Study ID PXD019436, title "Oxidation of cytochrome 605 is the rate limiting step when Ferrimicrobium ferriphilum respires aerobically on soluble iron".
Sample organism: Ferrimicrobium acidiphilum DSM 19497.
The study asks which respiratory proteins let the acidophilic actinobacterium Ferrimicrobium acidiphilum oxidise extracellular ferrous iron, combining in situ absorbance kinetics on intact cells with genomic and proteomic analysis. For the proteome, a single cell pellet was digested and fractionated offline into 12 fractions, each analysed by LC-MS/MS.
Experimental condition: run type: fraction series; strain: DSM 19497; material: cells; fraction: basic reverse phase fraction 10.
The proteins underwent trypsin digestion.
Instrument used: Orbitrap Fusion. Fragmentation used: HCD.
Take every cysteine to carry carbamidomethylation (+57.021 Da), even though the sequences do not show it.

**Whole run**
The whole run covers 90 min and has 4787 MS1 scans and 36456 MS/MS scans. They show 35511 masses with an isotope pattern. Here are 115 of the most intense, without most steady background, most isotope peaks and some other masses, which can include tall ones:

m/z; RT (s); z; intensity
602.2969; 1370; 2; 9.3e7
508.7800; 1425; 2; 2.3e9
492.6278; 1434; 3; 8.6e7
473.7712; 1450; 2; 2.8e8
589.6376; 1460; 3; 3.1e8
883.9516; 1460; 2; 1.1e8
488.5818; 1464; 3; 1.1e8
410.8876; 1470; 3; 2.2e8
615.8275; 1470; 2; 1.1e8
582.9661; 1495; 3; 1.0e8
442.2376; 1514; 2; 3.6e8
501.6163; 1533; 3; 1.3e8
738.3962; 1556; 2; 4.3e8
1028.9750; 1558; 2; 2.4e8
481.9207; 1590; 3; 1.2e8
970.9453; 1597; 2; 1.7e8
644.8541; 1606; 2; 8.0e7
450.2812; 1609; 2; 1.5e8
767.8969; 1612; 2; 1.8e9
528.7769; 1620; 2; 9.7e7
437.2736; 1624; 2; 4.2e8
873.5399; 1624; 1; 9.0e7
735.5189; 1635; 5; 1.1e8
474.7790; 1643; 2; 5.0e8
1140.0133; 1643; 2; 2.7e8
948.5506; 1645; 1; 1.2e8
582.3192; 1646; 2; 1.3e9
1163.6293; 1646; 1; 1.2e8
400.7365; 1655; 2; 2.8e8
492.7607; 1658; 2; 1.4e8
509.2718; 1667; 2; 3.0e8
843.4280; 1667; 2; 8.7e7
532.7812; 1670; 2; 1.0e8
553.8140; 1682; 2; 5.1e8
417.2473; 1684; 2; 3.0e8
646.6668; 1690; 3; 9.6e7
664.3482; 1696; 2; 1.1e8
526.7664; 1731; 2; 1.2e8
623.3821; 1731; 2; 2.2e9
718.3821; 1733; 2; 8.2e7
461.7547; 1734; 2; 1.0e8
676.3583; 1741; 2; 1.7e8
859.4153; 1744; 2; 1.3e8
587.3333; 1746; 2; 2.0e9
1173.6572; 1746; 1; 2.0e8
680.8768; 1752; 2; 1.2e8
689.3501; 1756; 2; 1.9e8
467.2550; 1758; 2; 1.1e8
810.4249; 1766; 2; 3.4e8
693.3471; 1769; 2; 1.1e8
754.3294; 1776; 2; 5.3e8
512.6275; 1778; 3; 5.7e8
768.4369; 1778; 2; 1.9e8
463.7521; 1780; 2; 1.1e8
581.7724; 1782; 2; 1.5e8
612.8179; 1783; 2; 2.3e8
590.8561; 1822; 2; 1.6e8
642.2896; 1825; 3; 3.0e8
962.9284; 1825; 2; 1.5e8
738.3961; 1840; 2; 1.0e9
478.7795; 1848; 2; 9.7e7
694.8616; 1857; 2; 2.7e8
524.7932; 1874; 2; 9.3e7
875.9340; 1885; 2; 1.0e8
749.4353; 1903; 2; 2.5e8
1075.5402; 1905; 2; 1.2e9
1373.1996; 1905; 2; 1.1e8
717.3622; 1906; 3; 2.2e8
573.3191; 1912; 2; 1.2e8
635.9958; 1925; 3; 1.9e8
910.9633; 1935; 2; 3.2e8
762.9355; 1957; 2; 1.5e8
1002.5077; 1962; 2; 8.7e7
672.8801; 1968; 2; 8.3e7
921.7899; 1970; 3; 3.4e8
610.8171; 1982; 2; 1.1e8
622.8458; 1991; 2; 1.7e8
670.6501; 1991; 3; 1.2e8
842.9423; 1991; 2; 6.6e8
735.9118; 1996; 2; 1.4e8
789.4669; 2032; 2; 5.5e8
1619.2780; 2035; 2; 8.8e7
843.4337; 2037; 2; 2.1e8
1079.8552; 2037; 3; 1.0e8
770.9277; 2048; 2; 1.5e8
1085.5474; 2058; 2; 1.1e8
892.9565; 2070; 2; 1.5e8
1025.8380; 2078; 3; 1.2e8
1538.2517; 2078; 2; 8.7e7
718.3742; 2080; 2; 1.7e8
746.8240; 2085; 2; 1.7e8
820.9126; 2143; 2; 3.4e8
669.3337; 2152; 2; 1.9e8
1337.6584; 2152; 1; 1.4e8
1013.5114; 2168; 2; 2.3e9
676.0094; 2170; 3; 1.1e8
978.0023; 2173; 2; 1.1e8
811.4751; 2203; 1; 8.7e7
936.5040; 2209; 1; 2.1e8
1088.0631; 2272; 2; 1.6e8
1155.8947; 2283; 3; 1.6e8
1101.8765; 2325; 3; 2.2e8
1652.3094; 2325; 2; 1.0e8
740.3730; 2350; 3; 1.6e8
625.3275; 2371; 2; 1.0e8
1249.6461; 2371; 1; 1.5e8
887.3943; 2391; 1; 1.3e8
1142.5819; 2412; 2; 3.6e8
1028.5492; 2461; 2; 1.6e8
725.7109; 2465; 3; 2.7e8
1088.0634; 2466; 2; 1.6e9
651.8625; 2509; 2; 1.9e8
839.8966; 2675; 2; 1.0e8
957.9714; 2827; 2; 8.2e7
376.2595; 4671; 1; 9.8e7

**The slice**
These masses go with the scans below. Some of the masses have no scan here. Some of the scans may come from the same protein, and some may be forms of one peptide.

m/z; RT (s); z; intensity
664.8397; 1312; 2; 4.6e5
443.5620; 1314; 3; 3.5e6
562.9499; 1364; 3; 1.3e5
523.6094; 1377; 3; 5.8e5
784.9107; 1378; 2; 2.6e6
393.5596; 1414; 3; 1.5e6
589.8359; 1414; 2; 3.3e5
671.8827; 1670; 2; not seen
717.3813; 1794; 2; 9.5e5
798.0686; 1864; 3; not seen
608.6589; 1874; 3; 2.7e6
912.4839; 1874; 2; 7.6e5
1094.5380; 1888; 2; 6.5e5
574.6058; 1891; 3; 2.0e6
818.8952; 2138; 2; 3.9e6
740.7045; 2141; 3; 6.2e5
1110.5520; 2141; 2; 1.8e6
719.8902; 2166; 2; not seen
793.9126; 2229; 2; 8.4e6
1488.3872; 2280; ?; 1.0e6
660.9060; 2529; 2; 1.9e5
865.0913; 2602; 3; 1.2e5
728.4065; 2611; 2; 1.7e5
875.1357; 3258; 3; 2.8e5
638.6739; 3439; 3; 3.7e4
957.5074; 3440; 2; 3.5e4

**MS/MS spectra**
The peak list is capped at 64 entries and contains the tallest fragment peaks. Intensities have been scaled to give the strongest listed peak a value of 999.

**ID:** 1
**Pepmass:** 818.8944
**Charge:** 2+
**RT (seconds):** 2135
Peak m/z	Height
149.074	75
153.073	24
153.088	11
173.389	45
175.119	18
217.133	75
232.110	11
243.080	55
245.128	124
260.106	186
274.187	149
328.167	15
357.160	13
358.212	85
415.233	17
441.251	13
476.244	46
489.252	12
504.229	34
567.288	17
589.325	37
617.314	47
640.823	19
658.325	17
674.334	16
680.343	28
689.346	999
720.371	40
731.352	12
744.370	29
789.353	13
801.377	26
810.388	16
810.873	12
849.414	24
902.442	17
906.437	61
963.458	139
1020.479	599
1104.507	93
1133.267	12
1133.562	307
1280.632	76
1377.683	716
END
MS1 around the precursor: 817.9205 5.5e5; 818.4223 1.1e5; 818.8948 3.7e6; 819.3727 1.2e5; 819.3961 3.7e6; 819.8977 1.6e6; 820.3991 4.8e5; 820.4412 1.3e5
Labelled peaks: 175.119 is y1 | 274.187 is y2 | 476.244 is y4 | 589.325 is y5 | 720.371 is y6 | 849.414 is y7 | 906.437 is y8 | 963.458 is y9 | 1020.479 is y10 | 1133.562 is y11 | 567.288 is y11++ | 1280.632 is y12 | 640.823 is y12++ | 1377.683 is y13 | 689.346 is y13++ | 260.106 is b2 | 357.160 is b3 | 504.229 is b4 | 617.314 is b5 | 674.334 is b6 | 731.352 is b7 | 680.343 is y13-H2O++ | 744.370 is y14-H2O++ | 243.080 is b2-NH3 | 232.110 is a2 | 810.388 is precursor-NH3++ | 217.133 is PF-CO internal | 245.128 is PF internal | 358.212 is PFL internal | 415.233 is PFLG internal
ID: MQPFLGGGEMISDVR (confident)
From: Cysteine desulfurase (sufS, A0A0D8FY97)

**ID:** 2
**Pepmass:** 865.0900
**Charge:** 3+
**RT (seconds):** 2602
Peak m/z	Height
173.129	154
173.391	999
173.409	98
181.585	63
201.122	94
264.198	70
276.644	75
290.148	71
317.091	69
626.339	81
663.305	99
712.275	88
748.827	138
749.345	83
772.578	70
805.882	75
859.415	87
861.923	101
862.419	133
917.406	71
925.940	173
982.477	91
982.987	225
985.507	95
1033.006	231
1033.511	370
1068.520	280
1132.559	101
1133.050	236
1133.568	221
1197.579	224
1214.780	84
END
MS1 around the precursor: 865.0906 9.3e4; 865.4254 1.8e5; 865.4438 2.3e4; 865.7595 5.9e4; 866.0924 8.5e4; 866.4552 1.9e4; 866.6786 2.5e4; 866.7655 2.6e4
Labelled peaks: 290.148 is y2 | 712.275 is y5 | 748.827 is y12++ | 861.923 is y14++ | 925.940 is y15++ | 982.477 is y16++ | 1033.006 is y17++ | 1068.520 is y18++ | 1132.559 is y19++ | 201.122 is b2 | 173.129 is a2 | 859.415 is precursor-NH3+++ | 862.419 is y14++ M+1 | 1033.511 is y17++ M+1
ID: SLEQATIQLLGDDRLIDCFDDR (fairly confident)
From: Glutamine synthetase (glnA3, A0A0D8FSF7)

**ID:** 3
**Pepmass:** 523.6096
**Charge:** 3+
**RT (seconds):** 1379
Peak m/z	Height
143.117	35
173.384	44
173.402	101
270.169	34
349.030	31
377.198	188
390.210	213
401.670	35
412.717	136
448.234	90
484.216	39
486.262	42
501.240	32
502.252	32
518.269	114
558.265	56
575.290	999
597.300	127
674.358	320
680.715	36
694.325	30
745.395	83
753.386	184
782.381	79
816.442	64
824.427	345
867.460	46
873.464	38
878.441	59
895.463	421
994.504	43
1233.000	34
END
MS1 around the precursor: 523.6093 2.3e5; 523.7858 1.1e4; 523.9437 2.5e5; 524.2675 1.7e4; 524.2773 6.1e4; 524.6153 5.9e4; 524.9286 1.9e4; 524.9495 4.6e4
Labelled peaks: 390.210 is y4 | 518.269 is y5 | 575.290 is y6 | 674.358 is y7 | 745.395 is y8 | 597.300 is b6 | 753.386 is b8 | 824.427 is b9 | 895.463 is b10 | 501.240 is y5-NH3 | 558.265 is y6-NH3 | 878.441 is b10-NH3 | 484.216 is PNSGQ internal
ID: IPNSGQVGAAVGQGTGR (confident)
From: Cell shape-determining protein MreC (mreC, A0A0D8FXX3)

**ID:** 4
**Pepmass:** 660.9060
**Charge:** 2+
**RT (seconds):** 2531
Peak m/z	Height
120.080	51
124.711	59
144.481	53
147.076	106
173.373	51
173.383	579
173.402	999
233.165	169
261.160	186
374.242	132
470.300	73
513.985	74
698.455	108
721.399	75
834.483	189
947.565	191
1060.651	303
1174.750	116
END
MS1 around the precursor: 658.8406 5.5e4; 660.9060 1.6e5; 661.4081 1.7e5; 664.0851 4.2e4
Labelled peaks: 147.076 is y1 | 470.300 is y4 | 721.399 is y6 | 834.483 is y7 | 947.565 is y8 | 1060.651 is y9 | 261.160 is b2 | 374.242 is b3 | 233.165 is a2 | 120.080 is immonium F
ID: FLLLLNHPILQ (confident)
From: Ubiquinone/menaquinone biosynthesis C-methyltransferase UbiE (ubiE2, A0A0D8FUA6)

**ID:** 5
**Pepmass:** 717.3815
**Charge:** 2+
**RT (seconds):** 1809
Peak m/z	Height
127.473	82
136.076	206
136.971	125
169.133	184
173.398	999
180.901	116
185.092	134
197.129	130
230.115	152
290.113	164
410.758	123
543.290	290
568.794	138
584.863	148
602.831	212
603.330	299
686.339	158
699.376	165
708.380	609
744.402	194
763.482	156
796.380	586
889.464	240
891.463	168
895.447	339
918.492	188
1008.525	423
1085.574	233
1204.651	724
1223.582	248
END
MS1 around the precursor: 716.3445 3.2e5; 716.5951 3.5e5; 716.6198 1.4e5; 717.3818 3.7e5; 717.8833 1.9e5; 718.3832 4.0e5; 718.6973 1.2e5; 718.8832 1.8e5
Labelled peaks: 796.380 is y7 | 895.447 is y8 | 1008.525 is y9 | 1204.651 is y11 | 602.831 is y11++ | 230.115 is b2 | 708.380 is precursor-H2O++ | 169.133 is PV-CO internal | 197.129 is PV internal | 136.076 is immonium Y | 603.330 is y11++ M+1
ID: QTPVLVYCAAGVR (fairly confident)
From: Putative adenylyltransferase/sulfurtransferase MoeZ (moeZ, A0A0D8FYZ0)

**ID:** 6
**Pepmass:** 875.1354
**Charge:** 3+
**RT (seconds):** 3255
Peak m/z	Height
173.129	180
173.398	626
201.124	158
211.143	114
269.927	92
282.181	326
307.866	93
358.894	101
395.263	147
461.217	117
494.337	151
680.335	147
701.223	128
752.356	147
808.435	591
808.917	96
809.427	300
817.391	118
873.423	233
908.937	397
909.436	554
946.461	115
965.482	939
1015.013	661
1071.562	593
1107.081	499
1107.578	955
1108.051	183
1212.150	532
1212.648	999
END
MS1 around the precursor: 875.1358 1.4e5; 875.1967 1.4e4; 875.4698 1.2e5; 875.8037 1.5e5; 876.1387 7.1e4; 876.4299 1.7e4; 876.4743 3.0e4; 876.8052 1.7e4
Labelled peaks: 680.335 is y6 | 817.391 is y7 | 752.356 is y13++ | 873.423 is y15++ | 908.937 is y16++ | 965.482 is y17++ | 1015.013 is y18++ | 1071.562 is y19++ | 1107.081 is y20++ | 1212.150 is y22++ | 808.435 is y22+++ | 201.124 is b2 | 173.129 is a2 | 211.143 is PL internal | 282.181 is PLA internal | 395.263 is PLAI internal | 494.337 is PLAIV internal | 909.436 is y16++ M+1 | 1107.578 is y20++ M+1 | 1212.648 is y22++ M+1
ID: VTPLAIVLAELMQNALEHGYGVER (fairly confident)
From: histidine kinase (pdtaS, A0A0D8FSW1)

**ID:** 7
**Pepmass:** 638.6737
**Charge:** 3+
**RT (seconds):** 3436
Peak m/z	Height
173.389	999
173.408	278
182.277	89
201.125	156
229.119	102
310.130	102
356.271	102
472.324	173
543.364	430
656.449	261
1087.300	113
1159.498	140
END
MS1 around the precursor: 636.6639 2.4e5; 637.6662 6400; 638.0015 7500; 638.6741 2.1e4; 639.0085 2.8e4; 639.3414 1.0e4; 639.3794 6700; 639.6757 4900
Labelled peaks: 472.324 is y4 | 543.364 is y5 | 656.449 is y6 | 229.119 is b2 | 1159.498 is b10 | 201.125 is a2
ID: DISEEVEIDEVIAALIR (fairly confident)
From: histidine kinase (pdtaS, A0A0D8FSW1)

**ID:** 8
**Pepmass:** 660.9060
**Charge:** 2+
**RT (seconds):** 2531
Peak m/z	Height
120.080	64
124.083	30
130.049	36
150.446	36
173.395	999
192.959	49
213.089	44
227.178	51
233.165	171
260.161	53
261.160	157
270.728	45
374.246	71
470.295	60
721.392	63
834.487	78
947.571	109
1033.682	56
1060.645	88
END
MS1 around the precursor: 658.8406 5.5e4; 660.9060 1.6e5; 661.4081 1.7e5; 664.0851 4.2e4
The same precursor as scan 4 and at about the same time. Shared peaks include that scan's b2, b3, y4, y6, y7, y8 and y9.
Labelled peaks: 260.161 is y2 | 470.295 is y4 | 721.392 is y6 | 834.487 is y7 | 947.571 is y8 | 1060.645 is y9 | 261.160 is b2 | 374.246 is b3 | 130.049 is y1-NH3 | 233.165 is a2 | 227.178 is LL internal | 120.080 is immonium F
ID: FLLLLNHPILQ (confident)
From: Ubiquinone/menaquinone biosynthesis C-methyltransferase UbiE (ubiE2, A0A0D8FUA6)

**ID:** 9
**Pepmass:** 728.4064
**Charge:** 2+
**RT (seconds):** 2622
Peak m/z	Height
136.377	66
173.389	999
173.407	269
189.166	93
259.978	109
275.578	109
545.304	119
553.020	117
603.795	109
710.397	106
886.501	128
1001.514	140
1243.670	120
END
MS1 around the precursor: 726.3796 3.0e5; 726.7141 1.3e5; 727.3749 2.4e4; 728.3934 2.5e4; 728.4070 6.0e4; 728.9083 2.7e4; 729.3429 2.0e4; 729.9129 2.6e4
Labelled peaks: 545.304 is y5 | 886.501 is y8 | 1001.514 is y9 | 1243.670 is y11
ID: VIELDEVLAEVAR (fairly confident)
From: Ubiquinone/menaquinone biosynthesis C-methyltransferase UbiE (ubiE2, A0A0D8FUA6)

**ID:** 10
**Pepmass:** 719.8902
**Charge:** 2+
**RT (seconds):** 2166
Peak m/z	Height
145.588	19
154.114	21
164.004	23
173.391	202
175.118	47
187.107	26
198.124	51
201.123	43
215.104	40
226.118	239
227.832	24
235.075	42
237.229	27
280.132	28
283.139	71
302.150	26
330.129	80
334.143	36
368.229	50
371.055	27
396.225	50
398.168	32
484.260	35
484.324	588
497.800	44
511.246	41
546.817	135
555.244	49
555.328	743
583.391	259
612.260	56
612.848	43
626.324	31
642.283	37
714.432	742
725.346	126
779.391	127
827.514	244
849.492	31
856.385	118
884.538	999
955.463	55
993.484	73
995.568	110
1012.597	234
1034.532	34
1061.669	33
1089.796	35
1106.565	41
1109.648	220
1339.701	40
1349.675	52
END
Labelled peaks: 175.118 is y1 | 484.324 is y4 | 583.391 is y5 | 714.432 is y6 | 827.514 is y7 | 884.538 is y8 | 1012.597 is y9 | 1109.648 is y10 | 555.328 is y10++ | 1339.701 is y12 | 215.104 is b2 | 330.129 is b3 | 555.244 is b5 | 612.260 is b6 | 725.346 is b7 | 856.385 is b8 | 955.463 is b9 | 995.568 is y9-NH3 | 546.817 is y10-NH3++ | 187.107 is a2 | 198.124 is PQ-CO internal | 226.118 is PQ internal | 283.139 is PQG internal | 396.225 is PQGL internal | 398.168 is DPQG internal
ID: VDDPQGLMVPVLR (confident)
From: Dihydrolipoamide acetyltransferase component of pyruvate dehydrogenase complex (pdhC2, A0A0D8FX82)

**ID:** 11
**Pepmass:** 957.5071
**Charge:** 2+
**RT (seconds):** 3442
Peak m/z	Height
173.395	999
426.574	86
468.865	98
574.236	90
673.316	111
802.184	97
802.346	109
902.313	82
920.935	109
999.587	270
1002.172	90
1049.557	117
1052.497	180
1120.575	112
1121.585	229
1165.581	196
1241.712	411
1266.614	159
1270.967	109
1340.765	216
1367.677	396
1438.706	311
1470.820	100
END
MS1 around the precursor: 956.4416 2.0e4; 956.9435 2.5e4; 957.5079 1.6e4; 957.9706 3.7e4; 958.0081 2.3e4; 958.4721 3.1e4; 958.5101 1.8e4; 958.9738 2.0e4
Labelled peaks: 999.587 is y9 | 1241.712 is y11 | 1340.765 is y12 | 574.236 is b5 | 802.346 is b7
ID: DISEEVEIDEVIAALIR (fairly confident)
From: histidine kinase (pdtaS, A0A0D8FSW1)
Likely co-fragmented peptide: FSEIATTIEETFEEIR (2+, m/z 957.97): 1052.497 is y8 | 1165.581 is y9 | 1266.614 is y10 | 1367.677 is y11 | 1438.706 is y12

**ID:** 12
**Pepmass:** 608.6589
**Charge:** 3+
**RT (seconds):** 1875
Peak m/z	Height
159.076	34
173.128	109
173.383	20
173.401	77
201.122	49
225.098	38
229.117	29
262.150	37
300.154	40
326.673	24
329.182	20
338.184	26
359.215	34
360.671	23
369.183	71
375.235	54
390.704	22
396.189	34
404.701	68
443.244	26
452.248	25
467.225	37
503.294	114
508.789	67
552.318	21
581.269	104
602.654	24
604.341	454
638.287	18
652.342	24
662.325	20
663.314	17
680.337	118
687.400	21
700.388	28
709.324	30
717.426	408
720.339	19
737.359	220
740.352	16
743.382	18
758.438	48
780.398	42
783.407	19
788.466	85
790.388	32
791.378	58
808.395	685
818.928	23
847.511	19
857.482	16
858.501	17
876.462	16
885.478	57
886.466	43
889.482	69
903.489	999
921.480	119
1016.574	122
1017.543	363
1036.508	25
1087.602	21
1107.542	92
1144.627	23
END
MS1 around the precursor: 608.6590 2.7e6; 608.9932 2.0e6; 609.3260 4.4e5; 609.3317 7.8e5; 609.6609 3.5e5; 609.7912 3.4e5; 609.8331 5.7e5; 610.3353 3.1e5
Labelled peaks: 262.150 is y2 | 375.235 is y3 | 503.294 is y4 | 604.341 is y5 | 717.426 is y6 | 359.215 is y6++ | 788.466 is y7 | 903.489 is y8 | 452.248 is y8++ | 1016.574 is y9 | 508.789 is y9++ | 1087.602 is y10 | 1144.627 is y11 | 225.098 is b2 | 338.184 is b3 | 467.225 is b4 | 581.269 is b5 | 680.337 is b6 | 737.359 is b7 | 369.183 is b7++ | 808.395 is b8 | 404.701 is b8++ | 921.480 is b9 | 1036.508 is b10 | 1107.542 is b11 | 885.478 is y8-H2O | 886.466 is y8-NH3 | 443.244 is y8-H2O++ | 662.325 is b6-H2O | 663.314 is b6-NH3 | 360.671 is b7-NH3++ | 790.388 is b8-H2O | 396.189 is b8-NH3++ | 652.342 is b13-H2O++ | 780.398 is a8 | 602.654 is precursor-H2O+++ | 173.128 is LS-CO internal | 201.122 is LS internal | 229.117 is LN(+0.98) internal | 300.154 is ALN(+0.98) internal | 329.182 is QLS internal
ID: SHLENVGALN(+0.98)ALTQLSR (confident)
From: Cell shape-determining protein MreC (mreC, A0A0D8FXX3)

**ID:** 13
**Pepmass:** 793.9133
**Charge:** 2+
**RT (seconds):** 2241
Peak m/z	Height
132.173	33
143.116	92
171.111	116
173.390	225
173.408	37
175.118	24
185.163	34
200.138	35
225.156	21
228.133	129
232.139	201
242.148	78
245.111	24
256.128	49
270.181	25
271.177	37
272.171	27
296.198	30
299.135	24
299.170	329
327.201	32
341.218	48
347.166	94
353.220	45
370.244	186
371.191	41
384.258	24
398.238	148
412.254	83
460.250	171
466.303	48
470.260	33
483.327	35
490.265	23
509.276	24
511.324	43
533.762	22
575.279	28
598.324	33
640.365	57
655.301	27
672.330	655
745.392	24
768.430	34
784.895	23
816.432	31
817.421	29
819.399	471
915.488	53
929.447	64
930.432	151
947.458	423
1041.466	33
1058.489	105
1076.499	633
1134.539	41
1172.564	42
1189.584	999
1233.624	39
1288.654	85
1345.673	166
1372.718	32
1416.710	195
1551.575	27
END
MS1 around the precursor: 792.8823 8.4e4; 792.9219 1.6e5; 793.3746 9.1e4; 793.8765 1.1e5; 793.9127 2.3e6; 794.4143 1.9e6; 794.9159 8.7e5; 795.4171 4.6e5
Labelled peaks: 175.118 is y1 | 232.139 is y2 | 347.166 is y3 | 460.250 is y4 | 575.279 is y5 | 672.330 is y6 | 819.399 is y7 | 947.458 is y8 | 1076.499 is y9 | 1189.584 is y10 | 1288.654 is y11 | 1345.673 is y12 | 1416.710 is y13 | 171.111 is b2 | 242.148 is b3 | 299.170 is b4 | 398.238 is b5 | 511.324 is b6 | 640.365 is b7 | 768.430 is b8 | 915.488 is b9 | 655.301 is y6-NH3 | 929.447 is y8-H2O | 930.432 is y8-NH3 | 1058.489 is y9-H2O | 1172.564 is y10-NH3 | 143.116 is a2 | 271.177 is a4 | 370.244 is a5 | 483.327 is a6 | 784.895 is precursor-H2O++ | 228.133 is VAG internal | 270.181 is GVL internal | 327.201 is VAGV internal | 341.218 is AGVL internal | 371.191 is LEQ internal | 470.260 is VLEQ internal
ID: AVAGVLEQFPDLN(+0.98)GR (confident)
From: Dihydrolipoamide acetyltransferase component of pyruvate dehydrogenase complex (pdhC2, A0A0D8FX82)

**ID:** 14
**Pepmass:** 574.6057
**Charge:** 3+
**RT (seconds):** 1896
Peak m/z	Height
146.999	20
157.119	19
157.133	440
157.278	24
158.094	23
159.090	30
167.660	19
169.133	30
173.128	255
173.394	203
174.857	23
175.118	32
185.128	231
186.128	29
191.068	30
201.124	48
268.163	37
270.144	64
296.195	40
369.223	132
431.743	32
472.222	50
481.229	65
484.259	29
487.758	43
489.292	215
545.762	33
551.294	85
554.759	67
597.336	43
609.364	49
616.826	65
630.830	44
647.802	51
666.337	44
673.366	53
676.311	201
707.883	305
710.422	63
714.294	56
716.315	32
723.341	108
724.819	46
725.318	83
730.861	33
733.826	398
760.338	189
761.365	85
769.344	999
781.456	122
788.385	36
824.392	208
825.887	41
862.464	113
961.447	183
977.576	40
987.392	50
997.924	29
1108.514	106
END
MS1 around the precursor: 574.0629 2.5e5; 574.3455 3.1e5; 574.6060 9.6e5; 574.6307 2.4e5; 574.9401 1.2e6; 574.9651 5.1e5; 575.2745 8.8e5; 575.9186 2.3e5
Labelled peaks: no assignments
ID: none found

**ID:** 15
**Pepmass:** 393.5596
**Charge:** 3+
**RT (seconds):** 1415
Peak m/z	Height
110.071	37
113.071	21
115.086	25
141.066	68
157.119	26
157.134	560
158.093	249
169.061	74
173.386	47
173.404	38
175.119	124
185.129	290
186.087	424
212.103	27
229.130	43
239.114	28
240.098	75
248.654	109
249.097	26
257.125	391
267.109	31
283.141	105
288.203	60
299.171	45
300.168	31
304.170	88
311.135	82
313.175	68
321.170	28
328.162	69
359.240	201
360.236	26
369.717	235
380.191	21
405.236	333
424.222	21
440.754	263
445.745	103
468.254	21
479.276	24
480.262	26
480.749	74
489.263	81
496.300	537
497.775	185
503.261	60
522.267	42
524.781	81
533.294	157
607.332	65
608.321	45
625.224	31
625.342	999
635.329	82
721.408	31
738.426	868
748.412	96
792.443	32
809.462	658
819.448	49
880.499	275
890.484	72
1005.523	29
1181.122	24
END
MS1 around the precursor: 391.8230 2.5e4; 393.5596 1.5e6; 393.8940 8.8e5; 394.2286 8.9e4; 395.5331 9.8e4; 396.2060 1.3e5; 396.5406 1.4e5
Labelled peaks: 175.119 is y1 | 288.203 is y2 | 359.240 is y3 | 496.300 is y4 | 248.654 is y4++ | 625.342 is y5 | 313.175 is y5++ | 738.426 is y6 | 369.717 is y6++ | 809.462 is y7 | 405.236 is y7++ | 880.499 is y8 | 440.754 is y8++ | 497.775 is y9++ | 533.294 is y10++ | 185.129 is b2 | 299.171 is b3 | 158.093 is y1-NH3 | 479.276 is y4-NH3 | 607.332 is y5-H2O | 608.321 is y5-NH3 | 304.170 is y5-H2O++ | 792.443 is y7-NH3 | 489.263 is y9-NH3++ | 524.781 is y10-NH3++ | 424.222 is b5-NH3 | 157.134 is a2 | 186.087 is AN internal | 239.114 is EH-CO internal | 249.097 is EH-H2O internal | 257.125 is ANA internal | 267.109 is EH internal | 328.162 is ANAA internal | 380.191 is IEH internal | 110.071 is immonium H
ID: LANAAIEHALR (confident)
From: Alanine dehydrogenase (ala, A0A0D8FUM8)

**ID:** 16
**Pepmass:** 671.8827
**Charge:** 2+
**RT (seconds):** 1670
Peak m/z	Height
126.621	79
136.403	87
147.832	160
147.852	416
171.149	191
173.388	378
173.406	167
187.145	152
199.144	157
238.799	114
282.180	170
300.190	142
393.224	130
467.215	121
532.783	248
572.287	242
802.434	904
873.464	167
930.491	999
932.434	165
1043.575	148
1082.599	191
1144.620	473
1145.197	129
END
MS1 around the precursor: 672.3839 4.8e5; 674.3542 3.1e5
Labelled peaks: 802.434 is y8 | 873.464 is y9 | 930.491 is y10 | 1043.575 is y11 | 1144.620 is y12 | 199.144 is b2 | 300.190 is b3 | 282.180 is b3-H2O | 171.149 is a2
ID: VVTIGAPVSGSIDK (fairly confident)
From: Dihydrolipoamide acetyltransferase component of pyruvate dehydrogenase complex (pdhC2, A0A0D8FX82)

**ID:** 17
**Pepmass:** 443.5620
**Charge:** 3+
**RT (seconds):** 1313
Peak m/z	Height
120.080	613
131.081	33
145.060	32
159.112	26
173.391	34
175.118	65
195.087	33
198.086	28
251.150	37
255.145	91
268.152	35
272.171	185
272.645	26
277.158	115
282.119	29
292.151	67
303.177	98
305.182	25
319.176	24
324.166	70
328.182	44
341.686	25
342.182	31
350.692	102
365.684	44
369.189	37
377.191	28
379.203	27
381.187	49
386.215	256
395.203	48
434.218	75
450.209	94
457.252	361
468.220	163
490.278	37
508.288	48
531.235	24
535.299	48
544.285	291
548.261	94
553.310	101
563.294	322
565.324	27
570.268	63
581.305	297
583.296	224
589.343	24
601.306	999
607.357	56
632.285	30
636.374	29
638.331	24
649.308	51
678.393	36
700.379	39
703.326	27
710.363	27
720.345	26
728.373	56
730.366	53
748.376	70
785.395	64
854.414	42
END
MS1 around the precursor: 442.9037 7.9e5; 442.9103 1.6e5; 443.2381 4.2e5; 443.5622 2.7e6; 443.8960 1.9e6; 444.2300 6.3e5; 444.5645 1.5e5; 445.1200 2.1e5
Labelled peaks: 175.118 is y1 | 272.171 is y2 | 386.215 is y3 | 457.252 is y4 | 544.285 is y5 | 272.645 is y5++ | 601.306 is y6 | 748.376 is y7 | 324.166 is b3 | 381.187 is b4 | 468.220 is b5 | 581.305 is b6 | 728.373 is b7 | 785.395 is b8 | 255.145 is y2-NH3 | 369.189 is y3-NH3 | 583.296 is y6-H2O | 292.151 is y6-H2O++ | 730.366 is y7-H2O | 365.684 is y7-H2O++ | 450.209 is b5-H2O | 563.294 is b6-H2O | 710.363 is b7-H2O | 854.414 is b9-H2O | 159.112 is a2 | 553.310 is a6 | 700.379 is a7 | 145.060 is GS internal | 195.087 is HG internal | 282.119 is HGS internal | 395.203 is HGSL internal | 120.080 is immonium F
ID: SVHGSLFGSANPR (confident)
From: Putative alcohol dehydrogenase D (adhD, A0A0D8FUA1)
Likely co-fragmented peptide: LHGVTVATNMAGR (3+, m/z 442.90): 251.150 is b2 | 303.177 is y3 | 434.218 is y4 | 508.288 is b5 | 548.261 is y5 | 607.357 is b6 | 649.308 is y6 | 678.393 is b7 | 720.345 is y7

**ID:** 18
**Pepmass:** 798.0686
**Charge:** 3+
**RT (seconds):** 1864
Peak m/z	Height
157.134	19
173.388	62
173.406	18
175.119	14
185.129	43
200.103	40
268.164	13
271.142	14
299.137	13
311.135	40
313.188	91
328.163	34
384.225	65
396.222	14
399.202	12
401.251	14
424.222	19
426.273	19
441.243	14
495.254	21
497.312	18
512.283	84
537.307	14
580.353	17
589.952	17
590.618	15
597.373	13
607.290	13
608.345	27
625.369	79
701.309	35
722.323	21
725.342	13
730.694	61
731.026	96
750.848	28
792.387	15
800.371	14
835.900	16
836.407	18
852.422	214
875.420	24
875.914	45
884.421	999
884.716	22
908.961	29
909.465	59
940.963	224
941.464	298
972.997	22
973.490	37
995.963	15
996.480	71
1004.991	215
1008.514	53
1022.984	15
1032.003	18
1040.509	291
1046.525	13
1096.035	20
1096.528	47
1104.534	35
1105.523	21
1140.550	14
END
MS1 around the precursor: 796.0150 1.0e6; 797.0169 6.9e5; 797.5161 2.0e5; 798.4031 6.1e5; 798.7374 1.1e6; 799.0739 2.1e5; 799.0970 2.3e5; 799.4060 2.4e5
Labelled peaks: 175.119 is y1 | 607.290 is y4 | 722.323 is y5 | 701.309 is y12++ | 750.848 is y13++ | 800.371 is y14++ | 835.900 is y15++ | 884.421 is y16++ | 940.963 is y17++ | 1004.991 is y18++ | 1040.509 is y19++ | 1104.534 is y20++ | 185.129 is b2 | 313.188 is b3 | 384.225 is b4 | 512.283 is b5 | 625.369 is b6 | 852.422 is y16-CH4SO++ | 875.420 is y16-H2O++ | 875.914 is y16-NH3++ | 908.961 is y17-CH4SO++ | 972.997 is y18-CH4SO++ | 996.480 is y18-NH3++ | 1008.514 is y19-CH4SO++ | 1032.003 is y19-NH3++ | 1096.035 is y20-NH3++ | 495.254 is b5-NH3 | 608.345 is b6-NH3 | 157.134 is a2 | 597.373 is a6 | 792.387 is precursor-NH3+++ | 200.103 is AQ internal | 268.164 is PAV internal | 271.142 is AQA internal | 328.163 is QAQ internal | 399.202 is AQAQ internal | 441.243 is QAQI internal | 836.407 is y15++ M+1 | 909.465 is y17-CH4SO++ M+1 | 941.464 is y17++ M+1 | 973.490 is y18-CH4SO++ M+1 | 1096.528 is y20-NH3++ M+1
ID: LAQAQIPAVVGTTGFTDDEM(+15.99)RR (confident)
From: 4-hydroxy-tetrahydrodipicolinate reductase (dapB, A0A0D8FWD4)

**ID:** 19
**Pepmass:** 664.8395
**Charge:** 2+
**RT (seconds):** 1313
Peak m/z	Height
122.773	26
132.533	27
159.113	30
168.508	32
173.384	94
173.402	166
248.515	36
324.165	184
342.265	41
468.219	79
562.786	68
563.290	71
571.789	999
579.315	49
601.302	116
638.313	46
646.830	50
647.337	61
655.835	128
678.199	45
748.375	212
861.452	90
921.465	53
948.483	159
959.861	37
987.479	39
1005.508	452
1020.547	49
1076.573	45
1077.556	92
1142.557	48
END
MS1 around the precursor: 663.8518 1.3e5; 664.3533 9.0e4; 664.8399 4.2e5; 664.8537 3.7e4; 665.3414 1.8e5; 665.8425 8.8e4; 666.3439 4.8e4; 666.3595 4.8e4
The same neutral mass as scan 17, at another charge and at about the same time. The peaks in common include that scan's b3, b5, y6 and y7.
Labelled peaks: 601.302 is y6 | 748.375 is y7 | 861.452 is y8 | 948.483 is y9 | 1005.508 is y10 | 1142.557 is y11 | 571.789 is y11++ | 324.165 is b3 | 468.219 is b5 | 562.786 is y11-H2O++ | 563.290 is b6-H2O | 159.113 is a2 | 655.835 is precursor-H2O++
ID: SVHGSLFGSANPR (confident)
From: Putative alcohol dehydrogenase D (adhD, A0A0D8FUA1)

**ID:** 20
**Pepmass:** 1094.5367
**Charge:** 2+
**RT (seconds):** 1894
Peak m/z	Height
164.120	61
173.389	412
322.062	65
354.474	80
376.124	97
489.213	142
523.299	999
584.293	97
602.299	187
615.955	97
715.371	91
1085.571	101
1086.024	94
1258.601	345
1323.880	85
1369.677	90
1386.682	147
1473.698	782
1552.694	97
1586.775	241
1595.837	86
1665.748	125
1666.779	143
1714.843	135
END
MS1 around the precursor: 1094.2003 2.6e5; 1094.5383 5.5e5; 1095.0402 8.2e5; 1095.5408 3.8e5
Labelled peaks: 523.299 is y5 | 1258.601 is y11 | 1386.682 is y12 | 1473.698 is y13 | 1586.775 is y14 | 1714.843 is y16 | 602.299 is b6 | 715.371 is b7 | 1552.694 is b14 | 1665.748 is b15 | 584.293 is b6-H2O | 1086.024 is precursor-NH3++
ID: ILSCGAISQYNDTELPPGPR (fairly confident)
From: Putative NADP-dependent oxidoreductase YfmJ (yfmJ, A0A0D8FYT8)

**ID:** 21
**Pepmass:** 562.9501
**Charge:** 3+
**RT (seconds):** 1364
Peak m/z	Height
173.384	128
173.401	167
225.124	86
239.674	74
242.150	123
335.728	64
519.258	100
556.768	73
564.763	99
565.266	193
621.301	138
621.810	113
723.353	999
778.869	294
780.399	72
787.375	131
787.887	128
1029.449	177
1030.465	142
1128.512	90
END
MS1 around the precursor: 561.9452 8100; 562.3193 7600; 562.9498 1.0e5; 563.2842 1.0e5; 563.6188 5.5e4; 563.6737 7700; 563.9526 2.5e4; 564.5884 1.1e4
Labelled peaks: 1029.449 is y8 | 1128.512 is y9 | 564.763 is y9++ | 621.301 is y10++ | 723.353 is y12++ | 787.375 is y13++ | 242.150 is b2 | 778.869 is y13-NH3++ | 225.124 is b2-NH3
ID: IQGFIVSDHQSHYR (fairly confident)
From: Putative NADP-dependent oxidoreductase YfmJ (yfmJ, A0A0D8FYT8)

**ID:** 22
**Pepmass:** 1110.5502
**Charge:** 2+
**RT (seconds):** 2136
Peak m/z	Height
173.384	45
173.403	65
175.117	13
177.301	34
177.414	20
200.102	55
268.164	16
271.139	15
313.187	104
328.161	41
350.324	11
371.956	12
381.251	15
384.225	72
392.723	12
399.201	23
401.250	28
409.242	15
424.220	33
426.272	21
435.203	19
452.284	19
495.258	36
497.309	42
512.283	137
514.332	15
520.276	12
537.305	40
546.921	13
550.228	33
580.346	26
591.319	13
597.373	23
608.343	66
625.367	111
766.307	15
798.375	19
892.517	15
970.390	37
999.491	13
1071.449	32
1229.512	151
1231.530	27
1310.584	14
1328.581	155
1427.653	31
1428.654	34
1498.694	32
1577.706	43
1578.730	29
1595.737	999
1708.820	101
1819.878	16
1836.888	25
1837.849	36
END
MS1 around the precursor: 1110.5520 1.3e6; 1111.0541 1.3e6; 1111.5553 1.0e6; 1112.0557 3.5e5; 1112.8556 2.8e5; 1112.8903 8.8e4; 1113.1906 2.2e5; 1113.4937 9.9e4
Compared with scan 18, the neutral mass is about 172.10 Da lighter. The peaks in common include scan 18's b3, b4, b5, b6 and y1. Shifted by that mass, divided by the ion's charge: scan 18's y4 to 435.203 (y3 here), y5 to 550.228 (y4 here), y16++ to 798.375 (y15++ here).
Labelled peaks: 175.117 is y1 | 435.203 is y3 | 550.228 is y4 | 766.307 is y6 | 970.390 is y8 | 1071.449 is y9 | 1229.512 is y11 | 1328.581 is y12 | 1427.653 is y13 | 1498.694 is y14 | 1595.737 is y15 | 798.375 is y15++ | 1708.820 is y16 | 1836.888 is y17 | 313.187 is b3 | 384.225 is b4 | 512.283 is b5 | 625.367 is b6 | 892.517 is b9 | 1310.584 is y12-H2O | 1578.730 is y15-NH3 | 1819.878 is y17-NH3 | 495.258 is b5-NH3 | 608.343 is b6-NH3 | 597.373 is a6 | 200.102 is AQ internal | 268.164 is PAV internal | 271.139 is AQA internal | 328.161 is QAQ internal | 381.251 is IPAV internal | 399.201 is AQAQ internal | 1428.654 is y13 M+1
ID: LAQAQIPAVVGTTGFTDDEMR (confident)
From: 4-hydroxy-tetrahydrodipicolinate reductase (dapB, A0A0D8FWD4)

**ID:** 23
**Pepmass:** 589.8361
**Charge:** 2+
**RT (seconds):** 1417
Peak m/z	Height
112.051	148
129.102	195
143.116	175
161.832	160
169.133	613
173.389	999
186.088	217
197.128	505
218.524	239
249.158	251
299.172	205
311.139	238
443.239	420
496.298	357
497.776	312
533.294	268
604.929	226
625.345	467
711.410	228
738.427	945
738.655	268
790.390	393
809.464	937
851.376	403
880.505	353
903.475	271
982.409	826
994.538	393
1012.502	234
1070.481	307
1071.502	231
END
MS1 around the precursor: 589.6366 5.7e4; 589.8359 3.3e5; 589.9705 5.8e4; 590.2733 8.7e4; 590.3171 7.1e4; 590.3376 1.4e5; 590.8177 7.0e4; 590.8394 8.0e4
Same neutral mass as scan 15, in a different charge state and at about the same time. The peaks in common include scan 15's b3, y4, y5, y6, y7, y8, y9++ and y10++.
Labelled peaks: 496.298 is y4 | 625.345 is y5 | 738.427 is y6 | 809.464 is y7 | 880.505 is y8 | 994.538 is y9 | 497.776 is y9++ | 533.294 is y10++ | 299.172 is b3
ID: LANAAIEHALR (confident)
From: Alanine dehydrogenase (ala, A0A0D8FUM8)

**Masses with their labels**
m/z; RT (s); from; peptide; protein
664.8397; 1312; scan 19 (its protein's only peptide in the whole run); SVHGSLFGSANPR; adhD (rests on one peptide)
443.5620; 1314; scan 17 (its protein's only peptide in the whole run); SVHGSLFGSANPR; adhD (rests on one peptide)
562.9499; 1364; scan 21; IQGFIVSDHQSHYR; yfmJ
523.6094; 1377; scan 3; IPNSGQVGAAVGQGTGR; mreC
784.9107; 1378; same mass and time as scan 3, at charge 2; IPNSGQVGAAVGQGTGR; mreC
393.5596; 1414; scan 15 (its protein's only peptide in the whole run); LANAAIEHALR; ala (rests on one peptide)
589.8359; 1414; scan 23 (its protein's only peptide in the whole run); LANAAIEHALR; ala (rests on one peptide)
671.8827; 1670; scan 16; VVTIGAPVSGSIDK; pdhC2
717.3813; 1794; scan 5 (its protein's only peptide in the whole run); QTPVLVYCAAGVR; moeZ (rests on one peptide)
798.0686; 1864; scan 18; LAQAQIPAVVGTTGFTDDEM(+15.99)RR; dapB
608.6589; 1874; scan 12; SHLENVGALN(+0.98)ALTQLSR; mreC
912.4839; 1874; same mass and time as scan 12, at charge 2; SHLENVGALN(+0.98)ALTQLSR; mreC
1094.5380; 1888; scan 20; ILSCGAISQYNDTELPPGPR; yfmJ
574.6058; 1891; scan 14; not assigned; -
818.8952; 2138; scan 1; MQPFLGGGEMISDVR; sufS
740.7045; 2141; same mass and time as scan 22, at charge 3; LAQAQIPAVVGTTGFTDDEMR; dapB
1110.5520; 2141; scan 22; LAQAQIPAVVGTTGFTDDEMR; dapB
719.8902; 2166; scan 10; VDDPQGLMVPVLR; pdhC2
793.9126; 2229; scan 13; AVAGVLEQFPDLN(+0.98)GR; pdhC2
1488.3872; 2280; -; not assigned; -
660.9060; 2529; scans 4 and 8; FLLLLNHPILQ; ubiE2
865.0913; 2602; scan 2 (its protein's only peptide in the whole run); SLEQATIQLLGDDRLIDCFDDR; glnA3 (rests on one peptide)
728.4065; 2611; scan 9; VIELDEVLAEVAR; ubiE2
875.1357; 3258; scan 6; VTPLAIVLAELMQNALEHGYGVER; pdtaS
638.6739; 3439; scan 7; DISEEVEIDEVIAALIR; pdtaS
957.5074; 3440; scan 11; DISEEVEIDEVIAALIR; pdtaS

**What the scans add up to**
- Scans 3 and 12: 2 peptides of Cell shape-determining protein MreC (mreC, A0A0D8FXX3). These scans cover residues 89-105 and 184-200 of its 277 residues.
- Scans 4, 8 and 9: 2 peptides of Ubiquinone/menaquinone biosynthesis C-methyltransferase UbiE (ubiE2, A0A0D8FUA6). These scans cover residues 125-137 and 145-155 of its 251 residues.
- Scans 6, 7 and 11: 2 peptides of histidine kinase (pdtaS, A0A0D8FSW1). These scans cover residues 335-351 and 379-402 of its 482 residues.
- Scans 10, 13 and 16: 3 peptides of Dihydrolipoamide acetyltransferase component of pyruvate dehydrogenase complex (pdhC2, A0A0D8FX82). These scans cover residues 43-56, 256-270 and 290-302 of its 424 residues.
- Scans 18 and 22: 2 peptides of 4-hydroxy-tetrahydrodipicolinate reductase (dapB, A0A0D8FWD4). These scans cover residues 88-109 of its 270 residues.
- Scans 20 and 21: 2 peptides of Putative NADP-dependent oxidoreductase YfmJ (yfmJ, A0A0D8FYT8). These scans cover residues 238-257 and 270-283 of its 336 residues.